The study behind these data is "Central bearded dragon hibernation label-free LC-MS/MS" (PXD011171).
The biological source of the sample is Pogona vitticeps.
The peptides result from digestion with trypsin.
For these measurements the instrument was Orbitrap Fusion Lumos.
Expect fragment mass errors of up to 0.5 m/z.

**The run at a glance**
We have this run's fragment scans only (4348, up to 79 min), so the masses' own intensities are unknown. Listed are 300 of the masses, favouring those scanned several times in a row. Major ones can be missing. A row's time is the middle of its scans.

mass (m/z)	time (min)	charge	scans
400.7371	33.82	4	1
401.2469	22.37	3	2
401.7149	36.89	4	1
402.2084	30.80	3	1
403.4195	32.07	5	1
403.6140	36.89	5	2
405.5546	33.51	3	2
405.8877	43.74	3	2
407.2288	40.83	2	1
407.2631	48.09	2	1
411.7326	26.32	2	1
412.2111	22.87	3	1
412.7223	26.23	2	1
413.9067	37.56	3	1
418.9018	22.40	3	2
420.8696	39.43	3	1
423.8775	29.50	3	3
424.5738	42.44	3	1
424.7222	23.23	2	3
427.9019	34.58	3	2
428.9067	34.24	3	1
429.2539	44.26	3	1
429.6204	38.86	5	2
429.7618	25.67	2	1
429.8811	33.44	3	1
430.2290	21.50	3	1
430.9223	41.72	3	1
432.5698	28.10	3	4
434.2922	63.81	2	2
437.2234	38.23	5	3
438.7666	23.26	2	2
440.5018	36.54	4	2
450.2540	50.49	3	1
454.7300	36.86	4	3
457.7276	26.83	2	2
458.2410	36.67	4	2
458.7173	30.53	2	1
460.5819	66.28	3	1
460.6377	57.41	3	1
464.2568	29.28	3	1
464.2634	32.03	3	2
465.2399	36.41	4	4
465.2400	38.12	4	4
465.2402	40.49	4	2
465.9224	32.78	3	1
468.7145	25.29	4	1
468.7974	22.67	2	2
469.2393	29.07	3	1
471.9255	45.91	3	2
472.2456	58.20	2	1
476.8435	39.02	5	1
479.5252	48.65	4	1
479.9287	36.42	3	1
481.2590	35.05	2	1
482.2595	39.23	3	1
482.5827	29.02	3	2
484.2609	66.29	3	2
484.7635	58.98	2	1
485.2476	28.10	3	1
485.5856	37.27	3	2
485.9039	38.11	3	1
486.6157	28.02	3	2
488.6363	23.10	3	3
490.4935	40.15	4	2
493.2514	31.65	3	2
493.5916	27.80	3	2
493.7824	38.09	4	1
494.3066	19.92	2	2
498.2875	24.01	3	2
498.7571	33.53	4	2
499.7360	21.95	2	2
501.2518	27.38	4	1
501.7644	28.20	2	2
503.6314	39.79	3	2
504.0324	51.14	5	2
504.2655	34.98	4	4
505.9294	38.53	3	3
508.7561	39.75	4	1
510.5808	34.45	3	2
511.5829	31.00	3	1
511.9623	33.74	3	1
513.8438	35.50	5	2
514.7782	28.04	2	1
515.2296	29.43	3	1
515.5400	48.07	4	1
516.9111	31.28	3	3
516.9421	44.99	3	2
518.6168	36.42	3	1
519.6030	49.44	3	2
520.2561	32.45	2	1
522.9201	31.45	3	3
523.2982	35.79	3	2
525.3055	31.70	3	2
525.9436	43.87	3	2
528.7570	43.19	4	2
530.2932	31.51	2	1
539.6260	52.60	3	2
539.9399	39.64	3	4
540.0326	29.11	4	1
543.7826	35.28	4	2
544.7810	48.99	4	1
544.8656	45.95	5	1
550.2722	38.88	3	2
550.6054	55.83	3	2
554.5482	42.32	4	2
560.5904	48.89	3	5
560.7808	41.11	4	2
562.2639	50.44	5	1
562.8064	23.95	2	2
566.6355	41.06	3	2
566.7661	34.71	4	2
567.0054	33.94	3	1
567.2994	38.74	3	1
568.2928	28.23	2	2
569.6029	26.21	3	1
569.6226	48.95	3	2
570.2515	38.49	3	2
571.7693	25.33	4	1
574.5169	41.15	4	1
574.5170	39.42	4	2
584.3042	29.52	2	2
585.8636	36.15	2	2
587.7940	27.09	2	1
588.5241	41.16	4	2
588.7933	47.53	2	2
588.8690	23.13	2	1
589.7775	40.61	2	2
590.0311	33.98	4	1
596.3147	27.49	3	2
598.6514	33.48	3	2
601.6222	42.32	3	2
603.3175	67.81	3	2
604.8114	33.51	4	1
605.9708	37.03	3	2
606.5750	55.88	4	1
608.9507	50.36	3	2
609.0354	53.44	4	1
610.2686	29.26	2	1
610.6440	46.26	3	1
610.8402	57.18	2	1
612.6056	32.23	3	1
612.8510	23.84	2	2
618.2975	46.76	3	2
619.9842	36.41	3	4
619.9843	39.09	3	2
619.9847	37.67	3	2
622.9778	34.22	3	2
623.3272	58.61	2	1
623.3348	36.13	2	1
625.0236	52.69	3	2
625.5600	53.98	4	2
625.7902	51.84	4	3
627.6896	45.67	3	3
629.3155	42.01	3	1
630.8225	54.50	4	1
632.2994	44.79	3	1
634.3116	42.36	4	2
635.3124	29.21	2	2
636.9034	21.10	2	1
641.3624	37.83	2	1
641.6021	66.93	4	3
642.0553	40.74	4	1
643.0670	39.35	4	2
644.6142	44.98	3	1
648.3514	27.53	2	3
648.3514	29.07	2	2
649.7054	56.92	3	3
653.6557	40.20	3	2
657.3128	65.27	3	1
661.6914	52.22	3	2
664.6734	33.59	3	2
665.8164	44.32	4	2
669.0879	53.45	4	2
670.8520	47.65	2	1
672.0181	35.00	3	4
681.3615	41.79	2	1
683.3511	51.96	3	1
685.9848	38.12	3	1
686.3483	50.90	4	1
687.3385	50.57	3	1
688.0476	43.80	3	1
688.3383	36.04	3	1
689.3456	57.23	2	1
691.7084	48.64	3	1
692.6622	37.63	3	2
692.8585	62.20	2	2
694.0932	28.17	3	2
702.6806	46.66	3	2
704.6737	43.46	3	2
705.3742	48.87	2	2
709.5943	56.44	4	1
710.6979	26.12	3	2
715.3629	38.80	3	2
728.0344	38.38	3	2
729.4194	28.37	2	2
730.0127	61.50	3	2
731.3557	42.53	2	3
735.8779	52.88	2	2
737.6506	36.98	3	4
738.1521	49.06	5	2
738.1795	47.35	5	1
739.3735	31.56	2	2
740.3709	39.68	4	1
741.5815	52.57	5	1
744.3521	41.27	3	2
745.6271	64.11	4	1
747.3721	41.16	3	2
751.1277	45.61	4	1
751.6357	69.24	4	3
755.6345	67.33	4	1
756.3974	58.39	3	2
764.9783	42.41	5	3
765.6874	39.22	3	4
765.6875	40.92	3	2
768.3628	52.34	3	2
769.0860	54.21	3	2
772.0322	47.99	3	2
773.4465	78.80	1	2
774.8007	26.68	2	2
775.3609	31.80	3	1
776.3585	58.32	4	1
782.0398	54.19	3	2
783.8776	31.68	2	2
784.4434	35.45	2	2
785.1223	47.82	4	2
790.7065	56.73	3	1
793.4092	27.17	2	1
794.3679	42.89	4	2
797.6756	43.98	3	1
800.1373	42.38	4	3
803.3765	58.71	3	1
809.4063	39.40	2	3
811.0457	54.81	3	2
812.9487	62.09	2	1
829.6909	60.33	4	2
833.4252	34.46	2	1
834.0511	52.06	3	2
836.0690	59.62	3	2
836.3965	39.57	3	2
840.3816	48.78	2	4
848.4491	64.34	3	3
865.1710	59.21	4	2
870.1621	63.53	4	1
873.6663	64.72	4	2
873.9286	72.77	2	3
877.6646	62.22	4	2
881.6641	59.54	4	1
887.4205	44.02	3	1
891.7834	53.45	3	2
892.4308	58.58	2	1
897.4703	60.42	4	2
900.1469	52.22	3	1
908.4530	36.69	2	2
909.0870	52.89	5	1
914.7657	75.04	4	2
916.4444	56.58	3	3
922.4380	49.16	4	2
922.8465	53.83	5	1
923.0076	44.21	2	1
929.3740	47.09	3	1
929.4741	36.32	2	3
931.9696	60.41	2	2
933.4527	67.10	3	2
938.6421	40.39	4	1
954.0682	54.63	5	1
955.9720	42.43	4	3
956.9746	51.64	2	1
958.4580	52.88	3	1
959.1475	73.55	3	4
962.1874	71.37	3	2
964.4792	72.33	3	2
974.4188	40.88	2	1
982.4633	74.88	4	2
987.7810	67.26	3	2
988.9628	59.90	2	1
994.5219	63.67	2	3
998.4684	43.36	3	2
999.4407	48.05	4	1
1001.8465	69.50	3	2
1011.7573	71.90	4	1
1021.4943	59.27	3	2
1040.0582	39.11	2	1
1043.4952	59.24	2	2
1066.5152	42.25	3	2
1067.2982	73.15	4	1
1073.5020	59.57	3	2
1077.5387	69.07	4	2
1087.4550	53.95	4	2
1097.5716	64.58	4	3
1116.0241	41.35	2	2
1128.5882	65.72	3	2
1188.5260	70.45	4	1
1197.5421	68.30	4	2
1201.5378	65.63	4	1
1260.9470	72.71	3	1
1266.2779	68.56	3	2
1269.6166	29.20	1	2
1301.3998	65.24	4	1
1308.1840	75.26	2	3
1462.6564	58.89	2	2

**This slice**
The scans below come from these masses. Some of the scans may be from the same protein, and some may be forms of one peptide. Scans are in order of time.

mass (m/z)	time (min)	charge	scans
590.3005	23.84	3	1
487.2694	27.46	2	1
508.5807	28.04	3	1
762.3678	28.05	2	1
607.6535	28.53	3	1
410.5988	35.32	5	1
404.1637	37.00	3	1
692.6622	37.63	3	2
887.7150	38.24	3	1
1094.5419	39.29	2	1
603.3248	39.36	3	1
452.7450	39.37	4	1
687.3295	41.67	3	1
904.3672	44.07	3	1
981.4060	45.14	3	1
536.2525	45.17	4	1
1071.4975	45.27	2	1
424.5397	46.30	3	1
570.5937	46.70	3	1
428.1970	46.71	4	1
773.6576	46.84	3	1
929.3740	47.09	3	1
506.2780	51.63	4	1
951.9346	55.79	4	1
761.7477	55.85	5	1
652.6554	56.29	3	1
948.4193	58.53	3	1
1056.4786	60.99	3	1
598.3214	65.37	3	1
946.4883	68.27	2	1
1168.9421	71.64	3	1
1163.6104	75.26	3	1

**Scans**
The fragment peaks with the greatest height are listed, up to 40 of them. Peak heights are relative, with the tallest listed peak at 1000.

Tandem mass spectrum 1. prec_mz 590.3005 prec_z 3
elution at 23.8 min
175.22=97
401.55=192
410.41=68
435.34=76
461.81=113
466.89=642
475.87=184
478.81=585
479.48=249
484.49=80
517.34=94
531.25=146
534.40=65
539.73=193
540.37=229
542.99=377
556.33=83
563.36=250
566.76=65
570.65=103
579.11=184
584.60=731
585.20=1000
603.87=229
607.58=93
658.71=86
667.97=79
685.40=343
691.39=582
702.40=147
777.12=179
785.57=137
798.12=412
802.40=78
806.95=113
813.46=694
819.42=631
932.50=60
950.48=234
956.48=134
Call: ASFQVGTEEEKKM(+15.99)LR
Match probability: 90%
Source protein: Nuclear pore complex protein Nup214 isoform X4 (NUP214, A0A6J0TWW1)
Assigned peaks: [(584.60, "precursor-H2O+++"), (691.39, "y5 or b7"), (798.12, "b14++"), (563.36, "y4"), (603.87, "b11++"), (539.73, "b10++ or y8++"), (175.22, "y1"), (667.97, "b12++"), (435.34, "y3"), (566.76, "y14+++")]

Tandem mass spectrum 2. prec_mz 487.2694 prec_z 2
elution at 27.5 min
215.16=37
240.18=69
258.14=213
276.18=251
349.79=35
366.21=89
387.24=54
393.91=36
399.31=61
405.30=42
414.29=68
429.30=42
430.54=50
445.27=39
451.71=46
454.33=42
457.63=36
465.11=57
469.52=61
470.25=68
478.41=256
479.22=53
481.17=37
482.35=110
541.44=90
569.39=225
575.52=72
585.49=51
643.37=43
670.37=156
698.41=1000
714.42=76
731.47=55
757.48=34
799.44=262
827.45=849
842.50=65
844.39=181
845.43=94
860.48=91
Call: IERAVEEK
Match probability: 95%
Source protein: Alpha-enolase (ENO2, A0A6J0UNW7)
Assigned peaks: [(698.41, "b6"), (827.45, "b7"), (799.44, "a7"), (478.41, "precursor-H2O++"), (276.18, "y2"), (569.39, "b5"), (258.14, "y2-H2O"), (860.48, "y7"), (366.21, "y6++"), (714.42, "y6-NH3"), (470.25, "b4"), (842.50, "y7-H2O"), (399.31, "b3"), (731.47, "y6"), (387.24, "y3-H2O"), (405.30, "y3"), (215.16, "a2")]

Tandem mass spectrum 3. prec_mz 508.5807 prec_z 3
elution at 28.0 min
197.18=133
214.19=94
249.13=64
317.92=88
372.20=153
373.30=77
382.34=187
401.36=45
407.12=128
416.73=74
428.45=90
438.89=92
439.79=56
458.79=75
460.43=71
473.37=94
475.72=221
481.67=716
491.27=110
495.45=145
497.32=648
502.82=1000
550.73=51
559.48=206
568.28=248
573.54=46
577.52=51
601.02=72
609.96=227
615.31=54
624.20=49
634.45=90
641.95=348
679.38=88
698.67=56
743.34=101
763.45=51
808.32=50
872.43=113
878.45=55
Call: QIM(+15.99)EQDEHPRPK
Match probability: 99%
Source protein: 3-ketoacyl-CoA thiolase, mitochondrial (ACAA2, A0A6J0VCB2)
Assigned peaks: [(502.82, "precursor-H2O+++"), (497.32, "y4"), (641.95, "y10++"), (568.28, "y9++"), (559.48, "y9-H2O++"), (382.34, "y6++ or y3-H2O"), (372.20, "b3-NH3 or b6-H2O++"), (872.43, "b7-H2O"), (743.34, "b6-H2O"), (214.19, "a2"), (428.45, "y10+++"), (634.45, "y5"), (317.92, "y5++"), (698.67, "y11++"), (878.45, "y7"), (763.45, "y6")]

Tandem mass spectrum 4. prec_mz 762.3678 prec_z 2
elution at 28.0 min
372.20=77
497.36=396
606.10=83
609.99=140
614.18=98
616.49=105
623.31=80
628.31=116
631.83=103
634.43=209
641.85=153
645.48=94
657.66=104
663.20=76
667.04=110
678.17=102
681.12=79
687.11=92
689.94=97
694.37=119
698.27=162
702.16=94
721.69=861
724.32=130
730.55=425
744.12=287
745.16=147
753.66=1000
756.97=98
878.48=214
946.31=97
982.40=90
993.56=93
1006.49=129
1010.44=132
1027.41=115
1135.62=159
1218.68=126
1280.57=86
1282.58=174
Same neutral mass as scan 3, in a different charge state and at about the same time. Recurring here: scan 3's y4, y5, y7, y10++ and y11++.
Call: QIM(+15.99)EQDEHPRPK
Match probability: 99%
Source protein: 3-ketoacyl-CoA thiolase, mitochondrial (ACAA2, A0A6J0VCB2)
Assigned peaks: [(753.66, "precursor-H2O++"), (497.36, "y4"), (878.48, "y7"), (634.43, "y5"), (1282.58, "y10"), (698.27, "y11++"), (1135.62, "y9"), (641.85, "y10++"), (1010.44, "b8-NH3"), (1006.49, "y8"), (628.31, "b5-H2O"), (1027.41, "b8"), (616.49, "y5-H2O"), (1280.57, "b10"), (372.20, "b3-NH3")]

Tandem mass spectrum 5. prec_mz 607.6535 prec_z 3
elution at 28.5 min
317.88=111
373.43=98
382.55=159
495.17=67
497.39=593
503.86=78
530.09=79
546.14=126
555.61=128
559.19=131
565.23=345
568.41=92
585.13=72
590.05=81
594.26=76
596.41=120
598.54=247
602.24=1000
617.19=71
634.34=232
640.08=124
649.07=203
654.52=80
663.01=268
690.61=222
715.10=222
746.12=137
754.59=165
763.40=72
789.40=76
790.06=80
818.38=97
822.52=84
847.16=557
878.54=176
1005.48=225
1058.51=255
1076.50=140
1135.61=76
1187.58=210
Compared with scan 4, the neutral mass is about 297.22 Da heavier. Recurring here: scan 4's y4, y5, y7 and y9. Moved by the same mass, divided by the ion's charge: that scan's y11++ to 847.16 (y14++ here).
Call: KGKQIMEQDEHPRPK
Match probability: 99%
Source protein: 3-ketoacyl-CoA thiolase, mitochondrial (ACAA2, A0A6J0VCB2)
Assigned peaks: [(497.39, "y4"), (847.16, "y14++"), (565.23, "y14+++"), (663.01, "b11++"), (1058.51, "b9"), (634.34, "y5"), (690.61, "y11++"), (1187.58, "b10"), (878.54, "y7"), (754.59, "y12++"), (555.61, "b5"), (546.14, "y13+++"), (317.88, "y5++"), (818.38, "y13++"), (568.41, "y9++"), (530.09, "b9++"), (503.86, "y8++"), (594.26, "b10++"), (789.40, "b13++"), (1135.61, "y9"), (763.40, "y6")]

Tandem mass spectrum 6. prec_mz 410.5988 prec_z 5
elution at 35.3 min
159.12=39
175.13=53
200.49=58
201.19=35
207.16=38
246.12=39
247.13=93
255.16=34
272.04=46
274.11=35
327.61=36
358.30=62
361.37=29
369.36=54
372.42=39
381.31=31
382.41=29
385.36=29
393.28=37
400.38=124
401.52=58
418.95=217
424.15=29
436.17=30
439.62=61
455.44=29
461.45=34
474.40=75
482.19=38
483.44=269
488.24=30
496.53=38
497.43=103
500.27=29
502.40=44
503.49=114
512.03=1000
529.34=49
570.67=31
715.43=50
Call: QYPYDHKDLSSGEEPKR
Match probability: 90%
Source protein: NADH dehydrogenase [ubiquinone] 1 beta subcomplex subunit 8, mitochondrial (NDUFB8, A0A6J0TEJ4)
Assigned peaks: [(400.38, "y3"), (175.13, "y1"), (715.43, "y6"), (529.34, "y4"), (274.11, "b2-H2O")]

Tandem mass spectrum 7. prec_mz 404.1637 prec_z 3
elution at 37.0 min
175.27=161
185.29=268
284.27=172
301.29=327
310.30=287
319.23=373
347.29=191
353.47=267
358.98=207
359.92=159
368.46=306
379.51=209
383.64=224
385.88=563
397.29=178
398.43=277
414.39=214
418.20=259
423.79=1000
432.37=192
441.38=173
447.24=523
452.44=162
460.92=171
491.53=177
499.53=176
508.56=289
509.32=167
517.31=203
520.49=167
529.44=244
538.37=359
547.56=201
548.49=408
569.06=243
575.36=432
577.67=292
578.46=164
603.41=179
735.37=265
Call: C(+57.02)WEC(+57.02)GAHYK
Match probability: 95%
Source protein: Cytochrome c oxidase subunit 5B, mitochondrial (COX5B, A0ABM5G0W0)
Assigned peaks: [(447.24, "y3"), (575.36, "y5"), (368.46, "y6++"), (310.30, "y2"), (398.43, "precursor-H2O+++"), (735.37, "y6"), (347.29, "b5++ or b2")]

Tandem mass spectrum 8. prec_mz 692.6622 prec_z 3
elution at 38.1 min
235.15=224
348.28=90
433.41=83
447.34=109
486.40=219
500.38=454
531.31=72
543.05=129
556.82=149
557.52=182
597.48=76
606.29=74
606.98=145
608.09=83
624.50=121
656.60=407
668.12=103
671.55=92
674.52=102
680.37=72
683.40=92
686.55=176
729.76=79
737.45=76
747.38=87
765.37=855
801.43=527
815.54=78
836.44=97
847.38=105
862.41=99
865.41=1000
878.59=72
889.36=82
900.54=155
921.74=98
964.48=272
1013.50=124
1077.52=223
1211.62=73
Call: YAGTKEDPHLVPSTEEM(+15.99)R
Match probability: 90%
Source protein: Cytochrome c oxidase subunit 5B, mitochondrial (COX5B, A0ABM5G0W0)
Assigned peaks: [(865.41, "y7"), (765.37, "b7"), (500.38, "b9++"), (656.60, "y11++"), (964.48, "y8"), (235.15, "b2"), (1077.52, "y9"), (556.82, "b10++"), (847.38, "y7-H2O"), (862.41, "b8"), (921.74, "y16++"), (747.38, "b7-H2O"), (433.41, "y7++"), (737.45, "a7"), (597.48, "b11-H2O++"), (606.29, "b11++"), (1211.62, "b11")]

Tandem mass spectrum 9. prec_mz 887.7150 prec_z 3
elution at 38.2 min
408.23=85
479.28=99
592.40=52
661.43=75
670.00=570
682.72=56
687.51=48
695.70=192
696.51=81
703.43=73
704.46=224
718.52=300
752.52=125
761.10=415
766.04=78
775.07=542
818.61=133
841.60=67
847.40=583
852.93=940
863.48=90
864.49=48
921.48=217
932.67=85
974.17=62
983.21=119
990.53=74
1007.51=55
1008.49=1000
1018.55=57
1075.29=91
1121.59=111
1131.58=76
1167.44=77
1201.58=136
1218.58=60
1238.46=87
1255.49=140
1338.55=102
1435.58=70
Call: unassigned

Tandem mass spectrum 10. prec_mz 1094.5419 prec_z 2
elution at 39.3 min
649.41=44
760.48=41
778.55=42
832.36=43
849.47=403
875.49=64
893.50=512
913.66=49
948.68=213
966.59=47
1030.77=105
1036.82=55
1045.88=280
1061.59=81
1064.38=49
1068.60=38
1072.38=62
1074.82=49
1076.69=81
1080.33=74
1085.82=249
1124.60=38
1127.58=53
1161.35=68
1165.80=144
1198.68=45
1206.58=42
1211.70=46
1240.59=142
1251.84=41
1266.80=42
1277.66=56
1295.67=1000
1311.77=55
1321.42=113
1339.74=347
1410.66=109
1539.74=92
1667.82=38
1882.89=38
Call: KYAGTKEDPHLVPSTEEMR
Match probability: 99%
Source protein: Cytochrome c oxidase subunit 5B, mitochondrial (COX5B, A0ABM5G0W0)
Assigned peaks: [(1295.67, "y11"), (893.50, "b8"), (849.47, "y7"), (1339.74, "b12"), (1085.82, "precursor-H2O++"), (1240.59, "b11"), (1410.66, "y12"), (1030.77, "y18++"), (1539.74, "y13"), (1061.59, "y9"), (875.49, "b8-H2O"), (1277.66, "y11-H2O"), (1311.77, "a12"), (1127.58, "b10"), (913.66, "y16++"), (1198.68, "y10"), (649.41, "b6"), (832.36, "y7-NH3"), (778.55, "b7"), (760.48, "b7-H2O"), (1667.82, "y14"), (1882.89, "b17")]

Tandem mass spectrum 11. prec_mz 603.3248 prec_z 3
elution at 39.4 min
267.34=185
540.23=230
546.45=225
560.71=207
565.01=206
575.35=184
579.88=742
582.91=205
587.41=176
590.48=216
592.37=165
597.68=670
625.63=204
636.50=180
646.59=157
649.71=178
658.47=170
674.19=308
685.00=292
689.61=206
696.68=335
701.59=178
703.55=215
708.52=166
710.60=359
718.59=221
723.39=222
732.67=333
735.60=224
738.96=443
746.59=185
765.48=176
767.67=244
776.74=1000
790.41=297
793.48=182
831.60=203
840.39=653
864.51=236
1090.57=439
Call: KKFADKPEAGAEFIEK
Match probability: 99%
Source protein: 3-hydroxyacyl-CoA dehydrogenase (HADH, A0A6J0TYF5)
Assigned peaks: [(776.74, "y14++"), (597.68, "precursor-H2O+++"), (840.39, "y15++"), (1090.57, "y10"), (710.60, "b13++"), (864.51, "y8"), (718.59, "b6"), (590.48, "b5"), (831.60, "b15++ or y15-H2O++"), (793.48, "y7"), (701.59, "b13-H2O++ or b6-NH3"), (658.47, "y12-H2O++")]

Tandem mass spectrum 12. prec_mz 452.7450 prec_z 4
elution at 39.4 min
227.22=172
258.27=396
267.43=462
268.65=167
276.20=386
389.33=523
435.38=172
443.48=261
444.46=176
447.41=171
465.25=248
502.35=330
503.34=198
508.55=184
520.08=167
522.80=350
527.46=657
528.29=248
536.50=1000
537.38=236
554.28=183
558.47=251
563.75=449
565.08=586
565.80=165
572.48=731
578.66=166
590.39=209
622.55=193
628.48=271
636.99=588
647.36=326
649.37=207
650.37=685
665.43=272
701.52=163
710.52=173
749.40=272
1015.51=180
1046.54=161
Call: KKFADKPEAGAEFIEK
Match probability: 90%
Source protein: 3-hydroxyacyl-CoA dehydrogenase (HADH, A0A6J0TYF5)
Assigned peaks: [(536.50, "y4"), (572.48, "b11++"), (636.99, "b12++"), (389.33, "y3"), (276.20, "y2"), (647.36, "y5-H2O"), (665.43, "y5"), (537.38, "y4 isotope"), (590.39, "b5"), (508.55, "b9++"), (1015.51, "b9"), (710.52, "b13++"), (447.41, "a4"), (701.52, "b13-H2O++ or b6-NH3")]

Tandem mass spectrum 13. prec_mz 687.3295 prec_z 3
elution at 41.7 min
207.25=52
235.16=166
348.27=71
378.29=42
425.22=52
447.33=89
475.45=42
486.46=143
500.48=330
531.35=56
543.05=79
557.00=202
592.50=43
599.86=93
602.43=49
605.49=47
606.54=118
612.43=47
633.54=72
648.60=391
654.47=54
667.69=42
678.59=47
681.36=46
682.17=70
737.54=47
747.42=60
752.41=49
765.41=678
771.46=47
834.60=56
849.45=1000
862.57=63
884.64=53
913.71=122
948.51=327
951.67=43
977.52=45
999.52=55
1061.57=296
Compared with scan 8, the neutral mass is about 16.00 Da lighter. Shared peaks include that scan's b2, b7, b8, b9++ and b11++. Moved by the same mass, divided by the ion's charge: scan 8's y7 to 849.45, y7++ to 425.22, y8 to 948.51, y9 to 1061.57, y11++ to 648.60.
Call: YAGTKEDPHLVPSTEEMR
Match probability: 99%
Source protein: Cytochrome c oxidase subunit 5B, mitochondrial (COX5B, A0ABM5G0W0)
Assigned peaks: [(849.45, "y7"), (765.41, "b7"), (648.60, "y11++"), (500.48, "b9++"), (948.51, "y8"), (1061.57, "y9"), (557.00, "b10++ or y14+++"), (235.16, "b2"), (913.71, "y16++"), (606.54, "b11++"), (599.86, "y10++"), (862.57, "b8"), (747.42, "b7-H2O"), (834.60, "y14++"), (531.35, "y9++"), (999.52, "b9"), (425.22, "y7++"), (207.25, "a2"), (752.41, "y6")]

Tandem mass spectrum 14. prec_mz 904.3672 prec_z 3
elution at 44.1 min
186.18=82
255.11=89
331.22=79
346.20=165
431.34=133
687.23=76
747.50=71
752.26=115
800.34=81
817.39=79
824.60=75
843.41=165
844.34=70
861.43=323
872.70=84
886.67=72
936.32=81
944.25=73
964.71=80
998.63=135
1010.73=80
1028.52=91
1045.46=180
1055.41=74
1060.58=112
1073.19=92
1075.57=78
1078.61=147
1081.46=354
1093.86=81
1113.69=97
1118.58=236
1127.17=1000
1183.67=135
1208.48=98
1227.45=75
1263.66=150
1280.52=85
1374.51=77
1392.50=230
Call: GQC(+57.02)LPC(+57.02)GC(+57.02)NNNIDMTDPASC(+57.02)DRR
Match probability: 90%
Source protein: Laminin subunit beta-2 (LAMB2, A0A6J0TR89)
Assigned peaks: [(1127.17, "y19++"), (861.43, "y7"), (346.20, "b3"), (843.41, "y7-H2O"), (1263.66, "y21++"), (1078.61, "y18++"), (998.63, "y17++"), (1183.67, "y20++"), (431.34, "y7++ or a4"), (752.26, "b13++"), (1060.58, "y9-NH3"), (1208.48, "y10"), (186.18, "b2"), (331.22, "y2"), (747.50, "y6-NH3")]

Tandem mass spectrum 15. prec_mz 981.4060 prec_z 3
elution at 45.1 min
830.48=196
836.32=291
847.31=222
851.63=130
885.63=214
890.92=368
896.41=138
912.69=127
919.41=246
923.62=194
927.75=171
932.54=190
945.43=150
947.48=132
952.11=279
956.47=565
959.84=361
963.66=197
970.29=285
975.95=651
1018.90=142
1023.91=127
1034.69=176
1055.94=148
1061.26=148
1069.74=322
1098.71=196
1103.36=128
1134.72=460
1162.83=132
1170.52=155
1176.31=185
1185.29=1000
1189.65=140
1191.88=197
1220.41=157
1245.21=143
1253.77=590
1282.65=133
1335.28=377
Call: C(+57.02)LYHTEGDQC(+57.02)QFC(+57.02)QGGYYGDATRR
Match probability: 90%
Source protein: Laminin subunit beta-2 (LAMB2, A0A6J0TR89)
Assigned peaks: [(1185.29, "y20++"), (1253.77, "y21++"), (1134.72, "y19++ or b18++"), (1335.28, "y22++"), (1069.74, "y18++"), (1220.41, "b20++"), (1162.83, "b19++")]

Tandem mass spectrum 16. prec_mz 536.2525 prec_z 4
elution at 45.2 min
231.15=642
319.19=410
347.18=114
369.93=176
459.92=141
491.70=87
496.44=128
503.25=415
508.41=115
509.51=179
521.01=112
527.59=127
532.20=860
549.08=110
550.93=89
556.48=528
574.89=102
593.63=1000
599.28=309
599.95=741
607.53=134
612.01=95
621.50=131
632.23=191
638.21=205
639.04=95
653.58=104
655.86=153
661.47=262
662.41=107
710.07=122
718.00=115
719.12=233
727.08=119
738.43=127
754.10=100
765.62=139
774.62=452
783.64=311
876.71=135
Call: C(+57.02)WEC(+57.02)GAHYKLVHEKIPD
Match probability: 99%
Source protein: Cytochrome c oxidase subunit 5B, mitochondrial (COX5B, A0ABM5G0W0)
Assigned peaks: [(231.15, "y2"), (556.48, "y14+++"), (503.25, "y13+++"), (319.19, "a2"), (599.28, "y15+++"), (661.47, "y16+++"), (638.21, "b15+++"), (369.93, "y6++"), (621.50, "y10++"), (738.43, "y6"), (347.18, "b2"), (653.58, "b10++"), (754.10, "y13++")]

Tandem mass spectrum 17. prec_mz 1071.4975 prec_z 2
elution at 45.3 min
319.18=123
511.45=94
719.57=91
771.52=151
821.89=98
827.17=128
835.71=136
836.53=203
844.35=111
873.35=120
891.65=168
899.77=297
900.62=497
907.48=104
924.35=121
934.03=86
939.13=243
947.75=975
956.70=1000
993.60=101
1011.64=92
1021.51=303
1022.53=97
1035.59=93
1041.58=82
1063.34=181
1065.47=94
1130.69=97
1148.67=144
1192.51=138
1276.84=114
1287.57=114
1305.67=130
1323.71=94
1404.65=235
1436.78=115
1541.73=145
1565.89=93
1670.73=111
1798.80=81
Call: C(+57.02)WEC(+57.02)GAHYKLVHEKIPD
Match probability: 90%
Source protein: Cytochrome c oxidase subunit 5B, mitochondrial (COX5B, A0ABM5G0W0)
Assigned peaks: [(956.70, "b15++"), (947.75, "b15-H2O++"), (1404.65, "b11"), (1063.34, "precursor-NH3++"), (771.52, "b12++"), (1541.73, "b12"), (1192.51, "b9"), (1305.67, "b10"), (319.18, "a2"), (873.35, "a7"), (1287.57, "b10-H2O"), (1670.73, "b13"), (1798.80, "b14")]

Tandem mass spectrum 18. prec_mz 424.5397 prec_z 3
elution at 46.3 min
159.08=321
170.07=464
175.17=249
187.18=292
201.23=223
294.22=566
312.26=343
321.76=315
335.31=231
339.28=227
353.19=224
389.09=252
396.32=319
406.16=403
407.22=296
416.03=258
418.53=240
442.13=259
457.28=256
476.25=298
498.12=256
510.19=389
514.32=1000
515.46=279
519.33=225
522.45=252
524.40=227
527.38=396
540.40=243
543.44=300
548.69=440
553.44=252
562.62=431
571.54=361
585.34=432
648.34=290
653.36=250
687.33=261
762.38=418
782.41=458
Call: WKAGDEAGYFK
Match probability: 99%
Source protein: 3-ketoacyl-CoA thiolase, mitochondrial (ACAA2, A0A6J0VCB2)
Assigned peaks: [(514.32, "y4"), (294.22, "y2"), (585.34, "y5"), (159.08, "W immonium"), (543.44, "y10++"), (515.46, "y4 isotope"), (687.33, "b6"), (457.28, "y3"), (335.31, "b6-H2O++")]

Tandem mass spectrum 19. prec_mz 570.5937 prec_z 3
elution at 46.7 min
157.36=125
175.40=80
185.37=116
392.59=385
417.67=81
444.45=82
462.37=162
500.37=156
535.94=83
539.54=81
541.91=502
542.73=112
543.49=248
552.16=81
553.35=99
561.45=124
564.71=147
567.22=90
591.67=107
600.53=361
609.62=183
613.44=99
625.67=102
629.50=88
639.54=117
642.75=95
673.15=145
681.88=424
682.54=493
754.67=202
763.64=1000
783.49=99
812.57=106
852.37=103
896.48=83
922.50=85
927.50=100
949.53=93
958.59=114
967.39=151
Call: SPYYDWDHSDLRR
Match probability: 99%
Source protein: NADH dehydrogenase [ubiquinone] 1 beta subcomplex subunit 8, mitochondrial (NDUFB8, A0A6J0TEJ4)
Assigned peaks: [(763.64, "y11++"), (541.91, "y12+++"), (681.88, "y10++"), (392.59, "y6++"), (600.53, "y9++"), (673.15, "y10-H2O++"), (157.36, "a2 or y1-H2O"), (185.37, "b2"), (812.57, "b6"), (927.50, "b7"), (783.49, "y6"), (629.50, "y5-NH3"), (444.45, "y3"), (175.40, "y1")]

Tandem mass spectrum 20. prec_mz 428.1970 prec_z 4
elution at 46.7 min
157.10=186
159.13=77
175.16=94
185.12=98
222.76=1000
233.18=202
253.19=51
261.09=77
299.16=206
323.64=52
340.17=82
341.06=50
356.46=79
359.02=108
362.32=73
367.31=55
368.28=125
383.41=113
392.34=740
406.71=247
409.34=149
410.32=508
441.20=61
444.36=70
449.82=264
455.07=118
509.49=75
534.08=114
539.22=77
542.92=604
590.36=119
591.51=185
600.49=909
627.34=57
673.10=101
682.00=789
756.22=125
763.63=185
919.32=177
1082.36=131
Same neutral mass as scan 19, at another charge and at about the same time. The peaks in common include scan 19's b2, y1, y3, y6++, y9++, y10++ and y11++.
Call: SPYYDWDHSDLRR
Match probability: 99%
Source protein: NADH dehydrogenase [ubiquinone] 1 beta subcomplex subunit 8, mitochondrial (NDUFB8, A0A6J0TEJ4)
Assigned peaks: [(222.76, "y3++"), (600.49, "y9++"), (682.00, "y10++"), (392.34, "y6++"), (542.92, "y8++"), (449.82, "y7++"), (406.71, "b6++"), (157.10, "a2 or y1-H2O"), (763.63, "y11++"), (591.51, "y9-H2O++"), (455.07, "y10+++ or b7-H2O++"), (383.41, "y6-H2O++"), (185.12, "b2"), (175.16, "y1"), (159.13, "W immonium"), (509.49, "y11+++"), (362.32, "y8+++"), (444.36, "y3"), (323.64, "y5++")]

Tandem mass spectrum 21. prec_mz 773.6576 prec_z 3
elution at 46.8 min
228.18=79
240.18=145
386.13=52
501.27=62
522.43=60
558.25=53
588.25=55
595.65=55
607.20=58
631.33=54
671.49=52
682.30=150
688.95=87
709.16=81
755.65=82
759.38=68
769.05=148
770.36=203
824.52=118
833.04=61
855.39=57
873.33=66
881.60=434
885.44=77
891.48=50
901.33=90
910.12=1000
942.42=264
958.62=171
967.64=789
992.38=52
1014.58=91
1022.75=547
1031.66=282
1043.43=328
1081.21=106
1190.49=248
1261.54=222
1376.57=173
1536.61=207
Call: GTVQDGPQC(+57.02)DAFTGDC(+57.02)FC(+57.02)KR
Match probability: 99%
Source protein: Laminin subunit beta-2 (LAMB2, A0A6J0TR89)
Assigned peaks: [(910.12, "y15++"), (967.64, "y16++"), (881.60, "y14++"), (1043.43, "y8"), (1031.66, "y17++"), (942.42, "y7"), (1190.49, "y9"), (1261.54, "y10"), (1536.61, "y12"), (770.36, "y5"), (1376.57, "y11"), (958.62, "y16-H2O++"), (682.30, "y17-H2O+++ or y17-NH3+++"), (769.05, "y12++"), (240.18, "b3-H2O"), (1081.21, "y18++"), (901.33, "y15-NH3++ or y15-H2O++"), (688.95, "y11++"), (885.44, "y6"), (501.27, "b5"), (833.04, "y13++"), (522.43, "y8++"), (607.20, "y15+++"), (855.39, "b16++"), (588.25, "y14+++"), (595.65, "y9++"), (631.33, "y10++"), (558.25, "b6"), (386.13, "b4")]

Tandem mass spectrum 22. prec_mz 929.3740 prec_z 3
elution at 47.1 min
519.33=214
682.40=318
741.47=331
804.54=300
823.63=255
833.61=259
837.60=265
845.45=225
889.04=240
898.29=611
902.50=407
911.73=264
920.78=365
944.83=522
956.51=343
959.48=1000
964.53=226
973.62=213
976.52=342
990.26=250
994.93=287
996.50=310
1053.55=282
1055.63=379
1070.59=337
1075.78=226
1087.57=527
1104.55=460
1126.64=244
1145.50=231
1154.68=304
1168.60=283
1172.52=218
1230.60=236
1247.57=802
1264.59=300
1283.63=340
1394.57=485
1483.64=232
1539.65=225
Call: C(+57.02)LYHTEGDQC(+57.02)QFC(+57.02)QGGYYGDATR
Match probability: 99%
Source protein: Laminin subunit beta-2 (LAMB2, A0A6J0TR89)
Assigned peaks: [(959.48, "y9"), (1247.57, "y11"), (1087.57, "y10"), (1394.57, "y12"), (1104.55, "b9"), (902.50, "y8"), (976.52, "b8"), (682.40, "y6"), (804.54, "b6"), (1264.59, "b10"), (1230.60, "y11-NH3"), (845.45, "y7"), (1539.65, "b12"), (519.33, "y5")]

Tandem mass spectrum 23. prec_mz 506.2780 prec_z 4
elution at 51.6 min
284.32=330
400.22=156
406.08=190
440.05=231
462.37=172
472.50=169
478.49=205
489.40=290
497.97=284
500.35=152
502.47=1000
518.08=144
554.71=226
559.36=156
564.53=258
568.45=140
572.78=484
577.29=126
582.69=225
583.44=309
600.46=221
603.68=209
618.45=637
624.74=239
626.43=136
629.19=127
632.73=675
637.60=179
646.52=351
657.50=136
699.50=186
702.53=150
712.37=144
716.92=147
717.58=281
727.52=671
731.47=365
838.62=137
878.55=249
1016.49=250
Call: KFADKPEAGAEFIEKTLK
Match probability: 99%
Source protein: 3-hydroxyacyl-CoA dehydrogenase (HADH, A0A6J0TYF5)
Assigned peaks: [(618.45, "y5"), (572.78, "b11++"), (731.47, "y6"), (646.52, "b12++"), (583.44, "y16+++"), (489.40, "y4"), (878.55, "y7"), (440.05, "y7++ or y12-H2O+++"), (600.46, "y5-H2O"), (478.49, "y13+++"), (462.37, "b4"), (559.36, "y10-H2O++ or y15+++"), (716.92, "y13++"), (568.45, "y10++"), (838.62, "y15++")]

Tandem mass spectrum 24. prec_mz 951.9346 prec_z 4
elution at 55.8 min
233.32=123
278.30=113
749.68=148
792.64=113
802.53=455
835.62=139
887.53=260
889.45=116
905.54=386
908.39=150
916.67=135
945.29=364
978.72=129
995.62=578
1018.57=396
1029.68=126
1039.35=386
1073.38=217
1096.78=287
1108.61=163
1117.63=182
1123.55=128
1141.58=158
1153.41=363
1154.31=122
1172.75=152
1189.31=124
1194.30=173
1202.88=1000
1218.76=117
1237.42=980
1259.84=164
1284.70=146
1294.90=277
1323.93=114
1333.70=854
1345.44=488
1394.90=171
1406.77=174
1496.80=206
Call: YNLTLEDYEPYPDDGMGYGDYPKLPNKSQHER
Match probability: 90%
Source protein: NADH dehydrogenase [ubiquinone] 1 beta subcomplex subunit 8, mitochondrial (NDUFB8, A0A6J0TEJ4)
Assigned peaks: [(1202.88, "y21++"), (1333.70, "y11"), (995.62, "y8"), (802.53, "y21+++"), (1039.35, "y18++"), (945.29, "y16++"), (1096.78, "y19++"), (1496.80, "y12"), (1108.61, "y9"), (1141.58, "b9"), (916.67, "y15++"), (1123.55, "b9-H2O"), (1218.76, "y10-H2O"), (278.30, "b2")]

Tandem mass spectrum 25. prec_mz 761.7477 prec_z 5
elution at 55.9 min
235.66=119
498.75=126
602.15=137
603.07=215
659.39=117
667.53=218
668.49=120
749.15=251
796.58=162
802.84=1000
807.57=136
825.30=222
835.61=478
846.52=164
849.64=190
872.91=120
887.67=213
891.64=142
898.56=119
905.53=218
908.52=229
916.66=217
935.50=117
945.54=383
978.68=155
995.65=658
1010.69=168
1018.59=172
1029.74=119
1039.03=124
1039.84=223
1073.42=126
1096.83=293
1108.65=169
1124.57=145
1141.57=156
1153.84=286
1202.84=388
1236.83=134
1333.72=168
Same neutral mass as scan 24, in a different charge state and at about the same time. The peaks in common include scan 24's b9, y8, y9, y11, y15++, y18++, y19++ and y21++.
Call: YNLTLEDYEPYPDDGMGYGDYPKLPNKSQHER
Match probability: 90%
Source protein: NADH dehydrogenase [ubiquinone] 1 beta subcomplex subunit 8, mitochondrial (NDUFB8, A0A6J0TEJ4)
Assigned peaks: [(995.65, "y8"), (1202.84, "y21++"), (1096.83, "y19++"), (749.15, "y12++"), (667.53, "y11++"), (916.66, "y15++"), (849.64, "b7"), (1108.65, "y9"), (1333.72, "y11"), (1010.69, "y17++"), (1141.57, "b9"), (978.68, "b17-H2O++ or y8-NH3"), (1124.57, "b9-NH3"), (807.57, "b13++"), (1236.83, "y10 or b21++"), (1039.03, "y18++"), (898.56, "y7")]

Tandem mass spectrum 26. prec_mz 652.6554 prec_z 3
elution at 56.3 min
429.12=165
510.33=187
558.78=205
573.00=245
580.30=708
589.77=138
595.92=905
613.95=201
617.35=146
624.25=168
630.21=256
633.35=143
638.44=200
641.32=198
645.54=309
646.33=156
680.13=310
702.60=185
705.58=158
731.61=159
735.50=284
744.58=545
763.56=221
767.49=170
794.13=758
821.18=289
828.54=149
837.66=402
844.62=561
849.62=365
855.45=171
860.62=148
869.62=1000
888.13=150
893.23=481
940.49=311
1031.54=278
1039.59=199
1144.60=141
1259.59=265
Call: GNPTVEVDLYTEKGMFR
Match probability: 99%
Source protein: Alpha-enolase (ENO2, A0A6J0UNW7)
Assigned peaks: [(794.13, "y13++"), (580.30, "b6-H2O"), (844.62, "y14++"), (744.58, "y12++"), (893.23, "y15++"), (680.13, "y11++"), (735.50, "y12-H2O++"), (1031.54, "y8"), (1259.59, "y10"), (630.21, "y10++"), (573.00, "y9++"), (638.44, "y5"), (510.33, "y4"), (767.49, "y6"), (1144.60, "y9")]

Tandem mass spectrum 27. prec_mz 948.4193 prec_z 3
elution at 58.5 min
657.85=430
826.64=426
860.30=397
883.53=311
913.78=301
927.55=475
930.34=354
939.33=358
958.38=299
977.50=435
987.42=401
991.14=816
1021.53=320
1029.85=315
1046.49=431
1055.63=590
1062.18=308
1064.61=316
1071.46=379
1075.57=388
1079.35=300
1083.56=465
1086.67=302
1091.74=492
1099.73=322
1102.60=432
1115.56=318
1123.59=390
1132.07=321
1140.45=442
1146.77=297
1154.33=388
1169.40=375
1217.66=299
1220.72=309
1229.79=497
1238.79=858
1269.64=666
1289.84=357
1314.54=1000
Call: KYNLTLEDYEPYPDDGMGYGDYPK
Match probability: 90%
Source protein: NADH dehydrogenase [ubiquinone] 1 beta subcomplex subunit 8, mitochondrial (NDUFB8, A0A6J0TEJ4)
Assigned peaks: [(1314.54, "y12"), (1269.64, "b10"), (977.50, "b8"), (1102.60, "y10"), (657.85, "y12++"), (987.42, "y9"), (930.34, "y8"), (1217.66, "y11")]

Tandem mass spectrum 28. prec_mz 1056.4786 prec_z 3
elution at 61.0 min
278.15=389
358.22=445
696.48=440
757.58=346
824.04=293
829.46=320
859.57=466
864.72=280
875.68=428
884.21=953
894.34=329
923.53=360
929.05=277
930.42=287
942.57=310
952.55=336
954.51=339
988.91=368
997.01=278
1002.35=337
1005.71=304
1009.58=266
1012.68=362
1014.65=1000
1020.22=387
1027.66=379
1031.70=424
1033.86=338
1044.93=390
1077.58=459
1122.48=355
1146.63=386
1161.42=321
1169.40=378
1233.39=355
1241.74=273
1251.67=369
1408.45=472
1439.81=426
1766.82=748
Relative to scan 25, this peptide measures about 637.29 Da lighter. Moved by the same mass, divided by the ion's charge: scan 25's y8 to 358.22 (y3 here), y11 to 696.48 (y6 here), y21++ to 884.21 (y16++ here).
Call: YNLTLEDYEPYPDDGMGYGDYPKLPNK
Match probability: 90%
Source protein: NADH dehydrogenase [ubiquinone] 1 beta subcomplex subunit 8, mitochondrial (NDUFB8, A0A6J0TEJ4)
Assigned peaks: [(884.21, "y16++"), (1766.82, "y16"), (859.57, "y7"), (358.22, "y3"), (696.48, "y6"), (1439.81, "y13"), (1031.70, "y9"), (278.15, "b2"), (1251.67, "y11"), (1002.35, "y26+++"), (864.72, "b14++")]

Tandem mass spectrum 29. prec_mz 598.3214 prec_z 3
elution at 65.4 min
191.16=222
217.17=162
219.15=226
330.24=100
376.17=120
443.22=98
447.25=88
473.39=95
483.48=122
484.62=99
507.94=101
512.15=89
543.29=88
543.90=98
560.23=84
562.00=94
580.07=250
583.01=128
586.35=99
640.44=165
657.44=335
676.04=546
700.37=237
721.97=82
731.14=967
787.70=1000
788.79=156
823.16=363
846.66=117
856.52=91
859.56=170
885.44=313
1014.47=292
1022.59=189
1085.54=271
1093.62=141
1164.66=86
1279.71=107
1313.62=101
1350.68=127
Call: TDILADAAYC(+57.02)ILTKPK
Match probability: 99%
Source protein: Hydroxysteroid dehydrogenase-like protein 2 (HSDL2, A0ABM5FRS7)
Assigned peaks: [(676.04, "y12++"), (700.37, "b7"), (1022.59, "y8"), (859.56, "y7"), (640.44, "y11++"), (217.17, "b2"), (1093.62, "y9"), (583.01, "y10++"), (1350.68, "y12"), (846.66, "y15++"), (1279.71, "y11"), (330.24, "b3"), (586.35, "y5"), (443.22, "b4"), (473.39, "y4"), (512.15, "y8++"), (1164.66, "y10")]

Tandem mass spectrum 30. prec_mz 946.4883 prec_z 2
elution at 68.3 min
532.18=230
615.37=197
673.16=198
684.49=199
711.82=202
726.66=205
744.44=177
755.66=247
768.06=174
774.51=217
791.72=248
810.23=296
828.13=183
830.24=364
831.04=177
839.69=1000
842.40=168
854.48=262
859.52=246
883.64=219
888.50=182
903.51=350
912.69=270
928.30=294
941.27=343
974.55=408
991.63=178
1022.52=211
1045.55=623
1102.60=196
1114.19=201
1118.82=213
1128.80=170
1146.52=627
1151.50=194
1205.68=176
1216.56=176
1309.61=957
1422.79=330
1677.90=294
Call: TLPGTIYTAAEEIEAAGGK
Match probability: 99%
Source protein: Hydroxysteroid dehydrogenase-like protein 2 (HSDL2, A0ABM5FRS7)
Assigned peaks: [(839.69, "y17++"), (1309.61, "y13"), (1146.52, "y12"), (1045.55, "y11"), (974.55, "y10"), (903.51, "y9"), (1422.79, "y14"), (1677.90, "y17"), (774.51, "y8")]

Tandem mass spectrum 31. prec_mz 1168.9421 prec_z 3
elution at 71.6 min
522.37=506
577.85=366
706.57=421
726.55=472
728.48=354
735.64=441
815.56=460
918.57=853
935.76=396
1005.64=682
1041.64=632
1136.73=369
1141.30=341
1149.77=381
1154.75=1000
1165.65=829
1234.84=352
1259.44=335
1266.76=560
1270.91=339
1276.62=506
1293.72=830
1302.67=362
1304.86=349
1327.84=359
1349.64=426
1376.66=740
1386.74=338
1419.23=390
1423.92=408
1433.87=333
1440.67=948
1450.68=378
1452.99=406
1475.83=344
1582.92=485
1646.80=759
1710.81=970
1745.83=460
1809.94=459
Call: SALSAGKISPEIIDSLIVGNVM(+15.99)QC(+57.02)SPDAIYLAR
Match probability: 90%
Source protein: 3-ketoacyl-CoA thiolase, mitochondrial (ACAA2, A0A6J0VCB2)
Assigned peaks: [(1154.75, "b12"), (1710.81, "y15"), (1440.67, "y12"), (918.57, "y8"), (1293.72, "y11"), (1165.65, "y10"), (1005.64, "y9"), (1041.64, "b11"), (522.37, "y4"), (1582.92, "b16"), (815.56, "b9"), (1809.94, "y16"), (735.64, "b15++"), (706.57, "y6"), (1136.73, "b12-H2O"), (577.85, "b12++"), (728.48, "b8")]

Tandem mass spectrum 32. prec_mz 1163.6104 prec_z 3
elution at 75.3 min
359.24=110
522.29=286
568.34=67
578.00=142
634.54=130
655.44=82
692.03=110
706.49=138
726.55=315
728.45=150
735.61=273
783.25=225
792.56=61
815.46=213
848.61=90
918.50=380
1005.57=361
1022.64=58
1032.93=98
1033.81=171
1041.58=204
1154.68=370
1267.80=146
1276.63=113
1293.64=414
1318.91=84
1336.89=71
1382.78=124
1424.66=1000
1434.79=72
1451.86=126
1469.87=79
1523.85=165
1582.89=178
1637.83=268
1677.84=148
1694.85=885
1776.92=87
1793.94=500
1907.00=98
Compared with scan 31, the neutral mass is about 16.00 Da lighter. Shared peaks include scan 31's b12++, b15++, b16, y4, y6, y8, y9 and y11. Moved by the same mass: that scan's y12 to 1424.66, y15 to 1694.85, y16 to 1793.94.
Call: SALSAGKISPEIIDSLIVGNVMQC(+57.02)SPDAIYLAR
Match probability: 99%
Source protein: 3-ketoacyl-CoA thiolase, mitochondrial (ACAA2, A0A6J0VCB2)
Assigned peaks: [(1424.66, "y12"), (1694.85, "y15"), (1793.94, "y16"), (1293.64, "y11"), (918.50, "y8"), (1154.68, "b12"), (1005.57, "y9"), (726.55, "b15-H2O++"), (522.29, "y4"), (735.61, "b15++"), (1637.83, "y14"), (783.25, "b16-H2O++"), (815.46, "b9"), (1041.58, "b11"), (1582.89, "b16"), (1523.85, "y13"), (728.45, "b8"), (1677.84, "y15-NH3"), (1267.80, "b13"), (578.00, "b12++"), (706.49, "y6"), (634.54, "b13++"), (1451.86, "b15-H2O"), (1382.78, "b14"), (1276.63, "y11-NH3"), (359.24, "y3 or b4"), (692.03, "b14++"), (1907.00, "y17"), (1032.93, "b21++"), (848.61, "b17++"), (1776.92, "y16-NH3 or b18-H2O"), (1469.87, "b15")]

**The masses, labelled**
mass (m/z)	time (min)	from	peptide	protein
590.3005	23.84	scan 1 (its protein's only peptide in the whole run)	ASFQVGTEEEKKM(+15.99)LR	NUP214 (rests on one peptide)
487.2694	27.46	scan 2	IERAVEEK	ENO2
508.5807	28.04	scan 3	QIM(+15.99)EQDEHPRPK	ACAA2
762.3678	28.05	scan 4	QIM(+15.99)EQDEHPRPK	ACAA2
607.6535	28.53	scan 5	KGKQIMEQDEHPRPK	ACAA2
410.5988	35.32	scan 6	QYPYDHKDLSSGEEPKR	NDUFB8
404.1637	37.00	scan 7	C(+57.02)WEC(+57.02)GAHYK	COX5B
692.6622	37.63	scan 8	YAGTKEDPHLVPSTEEM(+15.99)R	COX5B
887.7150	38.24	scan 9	no label	-
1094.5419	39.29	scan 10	KYAGTKEDPHLVPSTEEMR	COX5B
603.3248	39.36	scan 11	KKFADKPEAGAEFIEK	HADH
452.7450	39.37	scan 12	KKFADKPEAGAEFIEK	HADH
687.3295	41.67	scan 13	YAGTKEDPHLVPSTEEMR	COX5B
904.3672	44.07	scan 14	GQC(+57.02)LPC(+57.02)GC(+57.02)NNNIDMTDPASC(+57.02)DRR	LAMB2
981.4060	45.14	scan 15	C(+57.02)LYHTEGDQC(+57.02)QFC(+57.02)QGGYYGDATRR	LAMB2
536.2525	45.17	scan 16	C(+57.02)WEC(+57.02)GAHYKLVHEKIPD	COX5B
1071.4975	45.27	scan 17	C(+57.02)WEC(+57.02)GAHYKLVHEKIPD	COX5B
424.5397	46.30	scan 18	WKAGDEAGYFK	ACAA2
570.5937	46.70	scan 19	SPYYDWDHSDLRR	NDUFB8
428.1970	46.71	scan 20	SPYYDWDHSDLRR	NDUFB8
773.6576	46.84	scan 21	GTVQDGPQC(+57.02)DAFTGDC(+57.02)FC(+57.02)KR	LAMB2
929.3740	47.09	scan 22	C(+57.02)LYHTEGDQC(+57.02)QFC(+57.02)QGGYYGDATR	LAMB2
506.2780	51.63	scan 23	KFADKPEAGAEFIEKTLK	HADH
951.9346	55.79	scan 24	YNLTLEDYEPYPDDGMGYGDYPKLPNKSQHER	NDUFB8
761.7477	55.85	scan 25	YNLTLEDYEPYPDDGMGYGDYPKLPNKSQHER	NDUFB8
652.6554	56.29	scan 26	GNPTVEVDLYTEKGMFR	ENO2
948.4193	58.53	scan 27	KYNLTLEDYEPYPDDGMGYGDYPK	NDUFB8
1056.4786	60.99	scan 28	YNLTLEDYEPYPDDGMGYGDYPKLPNK	NDUFB8
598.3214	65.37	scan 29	TDILADAAYC(+57.02)ILTKPK	HSDL2
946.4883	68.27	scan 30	TLPGTIYTAAEEIEAAGGK	HSDL2
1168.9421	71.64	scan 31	SALSAGKISPEIIDSLIVGNVM(+15.99)QC(+57.02)SPDAIYLAR	ACAA2
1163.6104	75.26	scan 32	SALSAGKISPEIIDSLIVGNVMQC(+57.02)SPDAIYLAR	ACAA2

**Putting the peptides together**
- Scans 2 and 26: 2 peptides of Alpha-enolase (ENO2, A0A6J0UNW7). These scans cover residues 16-32 and 328-335 of its 434 residues.
- Scans 3, 4, 5, 18, 31 and 32: 4 peptides of 3-ketoacyl-CoA thiolase, mitochondrial (ACAA2, A0A6J0VCB2). These scans cover residues 39-71, 190-200 and 212-226 of its 397 residues.
- Scans 6, 19, 20, 24, 25, 27 and 28: 5 peptides of NADH dehydrogenase [ubiquinone] 1 beta subcomplex subunit 8, mitochondrial (NDUFB8, A0A6J0TEJ4). These scans cover residues 56-101 and 162-178 of its 184 residues.
- Scans 7, 8, 10, 13, 16 and 17: 4 peptides of Cytochrome c oxidase subunit 5B, mitochondrial (COX5B, A0ABM5G0W0). These scans cover residues 69-87 and 113-129 of its 129 residues.
- Scans 11, 12 and 23: 2 peptides of 3-hydroxyacyl-CoA dehydrogenase (HADH, A0A6J0TYF5). These scans cover residues 76-94 of its 310 residues.
- Scans 14, 15, 21 and 22: 4 peptides of Laminin subunit beta-2 (LAMB2, A0A6J0TR89). These scans cover residues 459-478, 961-983 and 990-1013 of its 1776 residues.
- Scans 29 and 30: 2 peptides of Hydroxysteroid dehydrogenase-like protein 2 (HSDL2, A0ABM5FRS7). These scans cover residues 49-67 and 221-236 of its 442 residues.